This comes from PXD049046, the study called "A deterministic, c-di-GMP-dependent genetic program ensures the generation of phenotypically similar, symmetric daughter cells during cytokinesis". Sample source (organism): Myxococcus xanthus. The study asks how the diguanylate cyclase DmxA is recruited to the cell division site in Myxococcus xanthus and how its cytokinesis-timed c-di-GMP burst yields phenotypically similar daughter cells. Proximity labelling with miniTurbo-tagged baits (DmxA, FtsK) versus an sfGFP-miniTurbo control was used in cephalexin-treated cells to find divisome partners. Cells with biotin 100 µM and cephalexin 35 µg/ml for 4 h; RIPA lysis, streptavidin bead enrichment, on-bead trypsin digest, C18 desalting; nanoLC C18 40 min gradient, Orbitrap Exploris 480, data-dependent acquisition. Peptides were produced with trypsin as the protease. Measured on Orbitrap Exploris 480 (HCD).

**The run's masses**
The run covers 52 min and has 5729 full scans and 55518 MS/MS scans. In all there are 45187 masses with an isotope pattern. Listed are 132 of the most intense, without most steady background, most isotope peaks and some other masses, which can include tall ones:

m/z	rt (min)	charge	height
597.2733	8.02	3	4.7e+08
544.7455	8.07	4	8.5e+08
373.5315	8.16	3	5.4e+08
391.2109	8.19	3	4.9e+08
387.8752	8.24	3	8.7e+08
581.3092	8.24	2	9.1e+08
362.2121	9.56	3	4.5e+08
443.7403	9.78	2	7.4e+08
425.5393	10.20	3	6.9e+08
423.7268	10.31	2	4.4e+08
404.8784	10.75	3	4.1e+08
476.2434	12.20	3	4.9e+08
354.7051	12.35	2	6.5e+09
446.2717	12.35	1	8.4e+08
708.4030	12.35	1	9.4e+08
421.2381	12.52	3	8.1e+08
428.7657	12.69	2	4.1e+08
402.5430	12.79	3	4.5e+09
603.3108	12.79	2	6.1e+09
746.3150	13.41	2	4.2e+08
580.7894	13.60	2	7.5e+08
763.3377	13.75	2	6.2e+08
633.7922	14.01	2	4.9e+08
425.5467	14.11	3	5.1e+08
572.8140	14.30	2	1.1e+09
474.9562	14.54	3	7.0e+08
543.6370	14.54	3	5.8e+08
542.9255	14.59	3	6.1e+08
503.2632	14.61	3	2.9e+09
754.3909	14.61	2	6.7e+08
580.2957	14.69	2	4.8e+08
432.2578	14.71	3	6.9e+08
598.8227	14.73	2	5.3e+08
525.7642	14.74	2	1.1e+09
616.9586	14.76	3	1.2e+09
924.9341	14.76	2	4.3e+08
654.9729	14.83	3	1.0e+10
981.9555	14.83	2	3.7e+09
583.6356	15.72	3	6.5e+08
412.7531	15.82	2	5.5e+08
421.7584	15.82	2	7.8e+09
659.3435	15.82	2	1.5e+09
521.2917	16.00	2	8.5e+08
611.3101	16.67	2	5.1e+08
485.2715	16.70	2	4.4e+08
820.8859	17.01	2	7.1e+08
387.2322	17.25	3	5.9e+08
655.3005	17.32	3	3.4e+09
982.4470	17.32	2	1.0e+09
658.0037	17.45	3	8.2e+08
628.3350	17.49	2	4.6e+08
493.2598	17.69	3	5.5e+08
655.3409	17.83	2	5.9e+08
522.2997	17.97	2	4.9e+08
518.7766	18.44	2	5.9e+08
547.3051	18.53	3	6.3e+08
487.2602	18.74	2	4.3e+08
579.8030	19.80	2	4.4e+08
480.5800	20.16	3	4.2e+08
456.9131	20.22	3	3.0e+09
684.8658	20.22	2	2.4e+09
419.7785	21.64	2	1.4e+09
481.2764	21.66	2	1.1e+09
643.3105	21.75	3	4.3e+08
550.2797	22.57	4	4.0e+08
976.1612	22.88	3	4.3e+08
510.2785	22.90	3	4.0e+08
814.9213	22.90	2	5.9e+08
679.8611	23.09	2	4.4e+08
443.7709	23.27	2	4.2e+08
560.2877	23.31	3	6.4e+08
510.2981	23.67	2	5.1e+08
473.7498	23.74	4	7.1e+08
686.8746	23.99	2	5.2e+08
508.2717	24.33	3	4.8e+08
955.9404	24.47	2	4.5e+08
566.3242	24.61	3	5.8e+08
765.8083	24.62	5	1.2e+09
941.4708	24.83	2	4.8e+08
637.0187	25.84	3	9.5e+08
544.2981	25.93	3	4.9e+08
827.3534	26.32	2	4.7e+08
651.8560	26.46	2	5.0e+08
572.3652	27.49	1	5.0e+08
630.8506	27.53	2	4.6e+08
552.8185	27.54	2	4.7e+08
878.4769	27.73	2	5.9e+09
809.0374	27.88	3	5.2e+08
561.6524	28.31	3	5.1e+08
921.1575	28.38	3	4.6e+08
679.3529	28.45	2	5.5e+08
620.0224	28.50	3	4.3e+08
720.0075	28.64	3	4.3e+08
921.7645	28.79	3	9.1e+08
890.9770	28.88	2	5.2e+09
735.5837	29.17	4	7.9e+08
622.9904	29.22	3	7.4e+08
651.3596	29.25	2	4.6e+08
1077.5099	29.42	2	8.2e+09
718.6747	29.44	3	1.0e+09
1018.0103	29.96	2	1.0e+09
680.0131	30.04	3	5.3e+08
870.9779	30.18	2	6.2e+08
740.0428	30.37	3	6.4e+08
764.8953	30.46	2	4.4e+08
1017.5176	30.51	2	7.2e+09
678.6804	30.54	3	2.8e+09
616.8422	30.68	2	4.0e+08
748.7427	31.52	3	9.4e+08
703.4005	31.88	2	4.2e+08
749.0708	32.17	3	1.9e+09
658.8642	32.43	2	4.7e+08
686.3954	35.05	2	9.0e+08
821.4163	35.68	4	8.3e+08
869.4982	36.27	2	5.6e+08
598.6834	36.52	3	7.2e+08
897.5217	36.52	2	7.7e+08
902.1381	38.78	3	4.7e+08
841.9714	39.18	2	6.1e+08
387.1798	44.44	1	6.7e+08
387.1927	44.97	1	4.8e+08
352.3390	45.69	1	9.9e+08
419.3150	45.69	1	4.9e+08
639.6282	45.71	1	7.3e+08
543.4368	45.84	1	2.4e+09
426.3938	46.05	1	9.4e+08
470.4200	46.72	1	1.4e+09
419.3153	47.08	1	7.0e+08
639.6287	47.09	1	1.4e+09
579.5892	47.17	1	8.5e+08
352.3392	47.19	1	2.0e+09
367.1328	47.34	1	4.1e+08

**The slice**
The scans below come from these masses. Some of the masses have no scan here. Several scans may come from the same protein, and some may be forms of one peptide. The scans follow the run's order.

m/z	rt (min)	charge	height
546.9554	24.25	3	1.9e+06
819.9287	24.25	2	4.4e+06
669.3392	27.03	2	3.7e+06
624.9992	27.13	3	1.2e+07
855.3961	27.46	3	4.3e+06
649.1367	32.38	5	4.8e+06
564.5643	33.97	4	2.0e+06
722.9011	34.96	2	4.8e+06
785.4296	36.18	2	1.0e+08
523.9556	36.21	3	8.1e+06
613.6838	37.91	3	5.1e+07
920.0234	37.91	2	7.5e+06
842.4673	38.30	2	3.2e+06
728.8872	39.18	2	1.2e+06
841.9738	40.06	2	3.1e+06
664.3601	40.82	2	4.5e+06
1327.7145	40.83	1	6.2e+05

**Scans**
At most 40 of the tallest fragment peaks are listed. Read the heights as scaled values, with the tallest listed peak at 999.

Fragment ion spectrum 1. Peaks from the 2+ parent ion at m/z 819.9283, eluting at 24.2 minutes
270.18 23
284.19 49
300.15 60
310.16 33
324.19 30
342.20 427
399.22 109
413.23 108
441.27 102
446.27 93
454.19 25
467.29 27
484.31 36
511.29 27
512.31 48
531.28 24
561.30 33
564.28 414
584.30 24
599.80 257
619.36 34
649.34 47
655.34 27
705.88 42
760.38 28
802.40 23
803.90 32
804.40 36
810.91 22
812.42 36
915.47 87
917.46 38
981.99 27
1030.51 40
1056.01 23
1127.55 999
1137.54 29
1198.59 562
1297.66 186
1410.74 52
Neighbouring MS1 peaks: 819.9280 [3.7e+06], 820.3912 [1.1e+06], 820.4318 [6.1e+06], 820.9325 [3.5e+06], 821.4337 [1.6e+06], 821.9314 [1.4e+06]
Explained peaks: 446.27 is y4, 561.30 is y5, 915.47 is y6, 1030.51 is y7, 1127.55 is y8, 564.28 is y8^2, 1198.59 is y9, 599.80 is y9^2, 1297.66 is y10, 649.34 is y10^2, 1410.74 is y11, 705.88 is y11^2, 342.20 is b3, 441.27 is b4, 512.31 is b5, 324.19 is b3-18, 484.31 is a5
Proposed peptide: VEIVAPDK[+226.0776]DGTLR
Confidence: probable, 90%
Alternative assignments: none

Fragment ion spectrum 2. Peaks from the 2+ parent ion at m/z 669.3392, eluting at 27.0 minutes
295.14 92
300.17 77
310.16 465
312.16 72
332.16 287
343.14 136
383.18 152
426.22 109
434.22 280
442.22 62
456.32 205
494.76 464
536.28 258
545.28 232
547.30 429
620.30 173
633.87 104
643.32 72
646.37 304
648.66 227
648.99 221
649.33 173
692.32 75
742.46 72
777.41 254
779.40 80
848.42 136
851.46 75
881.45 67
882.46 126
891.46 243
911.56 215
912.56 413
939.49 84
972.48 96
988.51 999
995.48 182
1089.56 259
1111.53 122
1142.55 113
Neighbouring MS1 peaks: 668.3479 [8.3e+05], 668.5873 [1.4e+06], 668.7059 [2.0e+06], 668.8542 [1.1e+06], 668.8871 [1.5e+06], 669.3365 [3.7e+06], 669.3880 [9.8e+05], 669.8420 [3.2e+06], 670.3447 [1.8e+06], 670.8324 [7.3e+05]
Explained peaks: 434.22 is y4, 547.30 is y5, 646.37 is y6, 777.41 is y7, 891.46 is y8, 988.51 is y9, 494.76 is y9^2, 1089.56 is y10, 545.28 is y10^2, 536.28 is y10-18^2, 332.16 is b3-18, 343.14 is internal-PNM
Proposed peptide: FTTPNMVLGMAR
Confidence: secure, 99%
Alternative assignments: none

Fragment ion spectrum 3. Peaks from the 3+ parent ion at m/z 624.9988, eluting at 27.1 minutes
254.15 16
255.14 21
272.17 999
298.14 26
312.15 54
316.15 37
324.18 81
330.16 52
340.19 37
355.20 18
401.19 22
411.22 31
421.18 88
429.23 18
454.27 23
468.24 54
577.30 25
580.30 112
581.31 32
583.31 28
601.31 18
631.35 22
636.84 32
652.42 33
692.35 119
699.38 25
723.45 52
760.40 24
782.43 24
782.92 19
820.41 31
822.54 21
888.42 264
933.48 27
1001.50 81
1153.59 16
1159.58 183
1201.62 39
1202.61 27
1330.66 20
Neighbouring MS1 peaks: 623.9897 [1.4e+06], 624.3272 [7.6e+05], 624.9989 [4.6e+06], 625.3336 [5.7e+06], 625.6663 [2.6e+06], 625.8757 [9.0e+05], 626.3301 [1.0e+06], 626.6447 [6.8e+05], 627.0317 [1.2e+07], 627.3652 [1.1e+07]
Explained peaks: 272.17 is y2, 692.35 is y6, 820.41 is y7, 933.48 is y8, 1159.58 is y10, 580.30 is y10^2, 636.84 is y11^2, 601.31 is b6, 255.14 is y2-17, 583.31 is b6-18, 699.38 is b13-18^2, 298.14 is internal-VES-18, 312.15 is internal-ESL-18, 316.15 is internal-VES, 330.16 is internal-ESL, 340.19 is internal-LPE, 421.18 is internal-PHAD, 429.23 is internal-VESL, 468.24 is internal-PELQ
Proposed peptide: TAVESLLPELQPHADPR
Confidence: probable, 90%
Alternative assignments: none

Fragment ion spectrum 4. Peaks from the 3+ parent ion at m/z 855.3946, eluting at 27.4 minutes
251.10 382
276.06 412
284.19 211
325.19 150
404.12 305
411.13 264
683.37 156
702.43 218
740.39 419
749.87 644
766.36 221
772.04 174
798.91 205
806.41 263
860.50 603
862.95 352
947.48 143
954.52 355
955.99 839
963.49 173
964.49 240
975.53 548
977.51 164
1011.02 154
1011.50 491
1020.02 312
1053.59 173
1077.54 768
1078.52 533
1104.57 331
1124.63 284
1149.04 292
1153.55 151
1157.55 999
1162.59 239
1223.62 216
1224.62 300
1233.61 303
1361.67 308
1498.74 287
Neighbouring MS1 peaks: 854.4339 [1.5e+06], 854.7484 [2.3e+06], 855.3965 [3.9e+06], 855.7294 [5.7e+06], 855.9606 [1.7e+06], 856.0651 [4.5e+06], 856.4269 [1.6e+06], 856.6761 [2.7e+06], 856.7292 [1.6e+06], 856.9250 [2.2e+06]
Explained peaks: 702.43 is y6, 860.50 is y8, 975.53 is y9, 1104.57 is y10, 1233.61 is y11, 1361.67 is y12, 1498.74 is y13, 749.87 is y13^2, 806.41 is y14^2, 862.95 is y15^2, 955.99 is y17^2, 1020.02 is y18^2, 1077.54 is y19^2, 1157.55 is y20^2, 251.10 is b2, 411.13 is b3, 947.48 is y17-17^2, 1011.02 is y18-18^2, 1011.50 is y18-17^2, 1149.04 is y20-17^2, 276.06 is internal-C[+57.0215]D, 404.12 is internal-C[+57.0215]DQ
Proposed peptide: SYC[+57.0215]DQGELLHQEEN[+0.9840]GTGMLLLR
Confidence: secure, 99%
Alternative assignments: none

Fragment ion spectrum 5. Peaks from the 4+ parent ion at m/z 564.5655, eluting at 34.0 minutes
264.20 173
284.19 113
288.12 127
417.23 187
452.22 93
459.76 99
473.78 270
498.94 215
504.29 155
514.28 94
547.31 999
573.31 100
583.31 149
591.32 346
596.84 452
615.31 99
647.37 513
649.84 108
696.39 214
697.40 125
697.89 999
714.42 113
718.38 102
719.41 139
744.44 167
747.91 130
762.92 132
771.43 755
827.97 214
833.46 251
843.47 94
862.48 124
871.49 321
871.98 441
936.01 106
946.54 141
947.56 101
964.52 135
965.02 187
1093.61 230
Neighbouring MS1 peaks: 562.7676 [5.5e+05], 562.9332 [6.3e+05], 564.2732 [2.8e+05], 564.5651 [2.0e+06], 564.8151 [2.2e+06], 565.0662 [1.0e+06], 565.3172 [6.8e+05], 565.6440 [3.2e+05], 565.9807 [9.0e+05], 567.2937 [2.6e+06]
Explained peaks: 504.29 is y5, 591.32 is y6, 719.41 is y7, 833.46 is y8, 417.23 is y8^2, 946.54 is y9, 473.78 is y9^2, 1093.61 is y10, 547.31 is y10^2, 596.84 is y11^2, 647.37 is y12^2, 697.89 is y13^2, 771.43 is y14^2, 827.97 is y15^2, 871.49 is y16^2, 936.01 is y17^2, 964.52 is y18^2, 573.31 is y6-18, 762.92 is y14-17^2, 862.48 is y16-18^2, 583.31 is b6-18, 696.39 is b7-18, 288.12 is internal-TGE, 965.02 is y18^2 13C
Proposed peptide: LLTGESLFTTVFLNKSGSGKR
Confidence: secure, 99%
Alternative assignments: none

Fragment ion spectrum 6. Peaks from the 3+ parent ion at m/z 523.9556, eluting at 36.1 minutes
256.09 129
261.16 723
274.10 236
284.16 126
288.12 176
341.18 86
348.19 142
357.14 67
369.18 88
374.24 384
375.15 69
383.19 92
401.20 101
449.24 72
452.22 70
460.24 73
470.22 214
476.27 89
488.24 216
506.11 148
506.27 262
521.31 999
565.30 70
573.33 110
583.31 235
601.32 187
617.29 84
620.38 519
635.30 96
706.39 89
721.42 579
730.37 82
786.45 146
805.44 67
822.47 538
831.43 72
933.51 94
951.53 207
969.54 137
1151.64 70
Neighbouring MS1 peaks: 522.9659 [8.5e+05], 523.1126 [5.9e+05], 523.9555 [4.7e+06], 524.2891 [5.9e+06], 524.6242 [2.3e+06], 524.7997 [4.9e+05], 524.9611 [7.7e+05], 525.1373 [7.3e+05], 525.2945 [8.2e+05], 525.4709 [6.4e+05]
Explained peaks: 261.16 is y2, 374.24 is y3, 521.31 is y4, 620.38 is y5, 721.42 is y6, 822.47 is y7, 969.54 is y8, 401.20 is b4, 488.24 is b5, 601.32 is b6, 805.44 is y7-17, 951.53 is y8-18, 476.27 is y8-18^2, 1151.64 is y10-18, 383.19 is b4-18, 470.22 is b5-18, 583.31 is b6-18, 730.37 is b7-18, 831.43 is b8-18, 460.24 is a5, 573.33 is a6, 256.09 is internal-GES-18, 274.10 is internal-GES, 288.12 is internal-TGE, 348.19 is internal-SLF, 375.15 is internal-TGES, 449.24 is internal-SLFT
Proposed peptide: LTGESLFTTVFLNK
Confidence: secure, 99%
Alternative assignments: none

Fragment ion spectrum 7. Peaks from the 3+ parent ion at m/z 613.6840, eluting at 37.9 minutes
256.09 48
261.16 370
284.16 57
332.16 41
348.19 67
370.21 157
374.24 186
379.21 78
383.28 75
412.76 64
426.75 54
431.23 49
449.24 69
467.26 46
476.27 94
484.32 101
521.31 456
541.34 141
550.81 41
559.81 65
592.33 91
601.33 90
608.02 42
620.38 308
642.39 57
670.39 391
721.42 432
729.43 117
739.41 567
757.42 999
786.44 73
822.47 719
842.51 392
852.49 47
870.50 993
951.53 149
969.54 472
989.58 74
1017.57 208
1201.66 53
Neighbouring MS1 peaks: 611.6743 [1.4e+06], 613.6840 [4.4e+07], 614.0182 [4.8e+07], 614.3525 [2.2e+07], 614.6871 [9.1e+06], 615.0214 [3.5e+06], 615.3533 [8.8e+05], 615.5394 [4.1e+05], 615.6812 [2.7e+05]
Against scan 6, the neutral mass is about 269.19 Da heavier. Recurring here: scan 6's y2, y3, y4, y5, y6, y7 and y8. Moved by the same mass: that scan's b4 to 670.39 (b6 here), b5 to 757.42 (b7 here), b6 to 870.50 (b8 here).
Explained peaks: 261.16 is y2, 374.24 is y3, 521.31 is y4, 620.38 is y5, 721.42 is y6, 822.47 is y7, 969.54 is y8, 383.28 is b3, 484.32 is b4, 541.34 is b5, 670.39 is b6, 757.42 is b7, 379.21 is b7^2, 870.50 is b8, 1017.57 is b9, 559.81 is b10^2, 951.53 is y8-18, 476.27 is y8-18^2, 739.41 is b7-18, 370.21 is b7-18^2, 852.49 is b8-18, 426.75 is b8-18^2, 550.81 is b10-18^2, 1201.66 is b11-18, 601.33 is b11-18^2, 642.39 is a6, 729.43 is a7, 842.51 is a8, 989.58 is a9, 348.19 is internal-SLF, 449.24 is internal-SLFT
Proposed peptide: RLLTGESLFTTVFLNK
Confidence: secure, 99%
Alternative assignments: none

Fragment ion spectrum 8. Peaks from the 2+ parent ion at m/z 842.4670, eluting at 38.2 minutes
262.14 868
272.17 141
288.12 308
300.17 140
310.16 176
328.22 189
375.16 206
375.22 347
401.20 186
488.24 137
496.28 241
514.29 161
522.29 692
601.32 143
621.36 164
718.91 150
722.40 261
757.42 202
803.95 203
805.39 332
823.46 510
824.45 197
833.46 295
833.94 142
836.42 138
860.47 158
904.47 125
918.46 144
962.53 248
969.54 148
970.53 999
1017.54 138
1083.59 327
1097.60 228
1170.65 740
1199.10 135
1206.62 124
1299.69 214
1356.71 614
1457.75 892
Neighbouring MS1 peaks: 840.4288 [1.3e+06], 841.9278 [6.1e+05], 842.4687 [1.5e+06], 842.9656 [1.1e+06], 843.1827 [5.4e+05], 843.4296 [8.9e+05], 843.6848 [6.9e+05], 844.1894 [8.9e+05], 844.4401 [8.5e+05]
Compared with scan 5, this peptide measures about 571.31 Da lighter. Moved by the same mass: that scan's y8 to 262.14 (y2 here), y9 to 375.22 (y3 here), y10 to 522.29 (y4 here).
Explained peaks: 262.14 is y2, 375.22 is y3, 522.29 is y4, 621.36 is y5, 722.40 is y6, 823.46 is y7, 970.53 is y8, 1083.59 is y9, 1170.65 is y10, 1299.69 is y11, 1356.71 is y12, 1457.75 is y13, 328.22 is b3, 514.29 is b5, 601.32 is b6, 962.53 is b9, 496.28 is b5-18, 833.46 is p-18^2, 833.94 is p-17^2, 288.12 is internal-TGE, 401.20 is internal-LTGE
Proposed peptide: LLTGESLFTTVFLN[+0.9840]K
Confidence: secure, 98%
Alternative assignments: none

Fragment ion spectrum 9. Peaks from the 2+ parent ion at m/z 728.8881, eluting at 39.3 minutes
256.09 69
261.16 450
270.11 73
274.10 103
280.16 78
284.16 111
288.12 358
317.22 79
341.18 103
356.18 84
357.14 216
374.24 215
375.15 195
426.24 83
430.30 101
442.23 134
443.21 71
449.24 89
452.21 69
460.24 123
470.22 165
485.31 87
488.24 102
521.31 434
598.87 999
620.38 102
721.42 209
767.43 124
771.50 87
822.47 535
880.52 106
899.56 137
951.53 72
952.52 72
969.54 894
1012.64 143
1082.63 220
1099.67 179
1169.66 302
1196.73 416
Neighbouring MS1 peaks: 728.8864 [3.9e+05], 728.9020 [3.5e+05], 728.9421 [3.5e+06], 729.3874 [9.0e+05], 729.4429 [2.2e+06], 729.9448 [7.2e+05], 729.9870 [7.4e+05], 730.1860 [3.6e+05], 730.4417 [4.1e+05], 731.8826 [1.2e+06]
Relative to scan 6, this peptide measures about 113.08 Da lighter. Recurring here: scan 6's y2, y3, y4, y5, y6, y7 and y8. Moved by the same mass: that scan's b4 to 288.12 (b3 here), b5 to 375.15 (b4 here), b6 to 488.24 (b5 here).
Explained peaks: 261.16 is y2, 374.24 is y3, 521.31 is y4, 620.38 is y5, 721.42 is y6, 822.47 is y7, 969.54 is y8, 1082.63 is y9, 1169.66 is y10, 288.12 is b3, 375.15 is b4, 488.24 is b5, 951.53 is y8-18, 952.52 is y8-17, 270.11 is b3-18, 357.14 is b4-18, 470.22 is b5-18, 460.24 is a5, 256.09 is internal-GES-18, 274.10 is internal-GES, 449.24 is internal-SLFT
Proposed peptide: TGESLFTTVFLNK
Confidence: secure, 99%
Alternative assignments: none

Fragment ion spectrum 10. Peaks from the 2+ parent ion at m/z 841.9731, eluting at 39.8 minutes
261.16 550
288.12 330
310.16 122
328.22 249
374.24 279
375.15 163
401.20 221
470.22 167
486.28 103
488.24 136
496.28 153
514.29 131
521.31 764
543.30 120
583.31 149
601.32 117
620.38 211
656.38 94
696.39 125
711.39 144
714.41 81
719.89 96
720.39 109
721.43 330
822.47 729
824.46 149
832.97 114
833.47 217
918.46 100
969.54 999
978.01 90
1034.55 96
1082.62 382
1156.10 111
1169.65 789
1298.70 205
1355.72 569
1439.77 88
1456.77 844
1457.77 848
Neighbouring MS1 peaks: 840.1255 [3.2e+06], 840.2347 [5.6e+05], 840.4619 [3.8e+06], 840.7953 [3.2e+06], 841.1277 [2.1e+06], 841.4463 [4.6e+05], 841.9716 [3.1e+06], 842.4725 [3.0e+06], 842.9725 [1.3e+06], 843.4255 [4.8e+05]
Relative to scan 8, this peptide measures about 0.99 Da lighter. Recurring here: that scan's b3, b5 and b6. Moved by the same mass: that scan's y2 to 261.16, y3 to 374.24, y4 to 521.31, y5 to 620.38, y6 to 721.43.
Explained peaks: 261.16 is y2, 374.24 is y3, 521.31 is y4, 620.38 is y5, 721.43 is y6, 822.47 is y7, 969.54 is y8, 1082.62 is y9, 1169.65 is y10, 1298.70 is y11, 1355.72 is y12, 1456.77 is y13, 328.22 is b3, 514.29 is b5, 601.32 is b6, 714.41 is b7, 719.89 is y13-18^2, 496.28 is b5-18, 583.31 is b6-18, 696.39 is b7-18, 832.97 is p-18^2, 288.12 is internal-TGE, 375.15 is internal-TGES, 401.20 is internal-LTGE, 720.39 is y13-18^2 13C, 833.47 is p-18^2 13C, 1457.77 is y13 13C
Proposed peptide: LLTGESLFTTVFLNK
Confidence: secure, 99%
Alternative assignments: none

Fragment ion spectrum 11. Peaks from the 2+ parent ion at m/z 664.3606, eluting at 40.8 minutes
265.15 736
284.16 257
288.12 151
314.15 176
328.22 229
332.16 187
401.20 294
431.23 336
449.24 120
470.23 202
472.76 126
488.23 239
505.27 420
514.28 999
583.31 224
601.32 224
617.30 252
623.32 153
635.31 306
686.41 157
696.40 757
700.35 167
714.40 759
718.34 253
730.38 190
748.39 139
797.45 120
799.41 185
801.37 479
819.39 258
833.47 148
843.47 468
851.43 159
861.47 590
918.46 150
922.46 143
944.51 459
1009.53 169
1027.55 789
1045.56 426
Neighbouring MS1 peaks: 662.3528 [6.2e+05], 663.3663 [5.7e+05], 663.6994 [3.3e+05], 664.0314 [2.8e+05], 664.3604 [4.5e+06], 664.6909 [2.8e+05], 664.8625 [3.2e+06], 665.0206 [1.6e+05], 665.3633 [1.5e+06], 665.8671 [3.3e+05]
Against scan 10, the neutral mass is about 355.23 Da lighter. Shared peaks include scan 10's b3, b6 and b7. Shifted by that mass: scan 10's y5 to 265.15 (y2 here).
Explained peaks: 265.15 is y2, 328.22 is b3, 601.32 is b6, 714.40 is b7, 861.47 is b8, 449.24 is y4-18, 583.31 is b6-18, 696.40 is b7-18, 843.47 is b8-18, 944.51 is b9-18, 1045.56 is b10-18, 686.41 is a7, 833.47 is a8, 288.12 is internal-TGE
Proposed peptide: LLTGESLFTTVF
Confidence: secure, 99%
Alternative assignments: none

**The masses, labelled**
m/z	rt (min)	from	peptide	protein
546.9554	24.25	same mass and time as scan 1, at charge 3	VEIVAPDK[+226.0776]DGTLR	DUF2378 family protein (A0AAE6FWC2)
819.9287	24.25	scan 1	VEIVAPDK[+226.0776]DGTLR	DUF2378 family protein (A0AAE6FWC2)
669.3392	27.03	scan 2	FTTPNMVLGMAR	DUF2378 family protein (A0AAE6FWC2)
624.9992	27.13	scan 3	TAVESLLPELQPHADPR	DUF2378 family protein (A0AAE6FWC2)
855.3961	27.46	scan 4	SYC[+57.0215]DQGELLHQEEN[+0.9840]GTGMLLLR	DUF2378 family protein (A0AAE6FWC2)
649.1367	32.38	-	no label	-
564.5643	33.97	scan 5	LLTGESLFTTVFLNKSGSGKR	TIGR00266 family protein (Q1DF90)
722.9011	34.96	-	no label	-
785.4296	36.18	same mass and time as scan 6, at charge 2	LTGESLFTTVFLNK	TIGR00266 family protein (Q1DF90)
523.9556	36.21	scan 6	LTGESLFTTVFLNK	TIGR00266 family protein (Q1DF90)
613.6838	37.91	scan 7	RLLTGESLFTTVFLNK	TIGR00266 family protein (Q1DF90)
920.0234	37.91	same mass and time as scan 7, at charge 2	RLLTGESLFTTVFLNK	TIGR00266 family protein (Q1DF90)
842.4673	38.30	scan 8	LLTGESLFTTVFLN[+0.9840]K	TIGR00266 family protein (Q1DF90)
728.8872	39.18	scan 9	TGESLFTTVFLNK	TIGR00266 family protein (Q1DF90)
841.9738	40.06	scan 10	LLTGESLFTTVFLNK	TIGR00266 family protein (Q1DF90)
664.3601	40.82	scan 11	LLTGESLFTTVF	TIGR00266 family protein (Q1DF90)
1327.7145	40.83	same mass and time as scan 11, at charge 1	LLTGESLFTTVF	TIGR00266 family protein (Q1DF90)

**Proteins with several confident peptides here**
- Scans 1, 2, 3 and 4: 4 peptides of DUF2378 family protein (BHS09_03310, A0AAE6FWC2). These scans cover residues 33-49, 103-114, 119-140 and 171-183 of its 189 residues.
- Scans 5, 6, 7, 8, 9, 10 and 11: 6 peptides of TIGR00266 family protein (MXAN_0412, Q1DF90). These scans cover residues 69-90 of its 265 residues.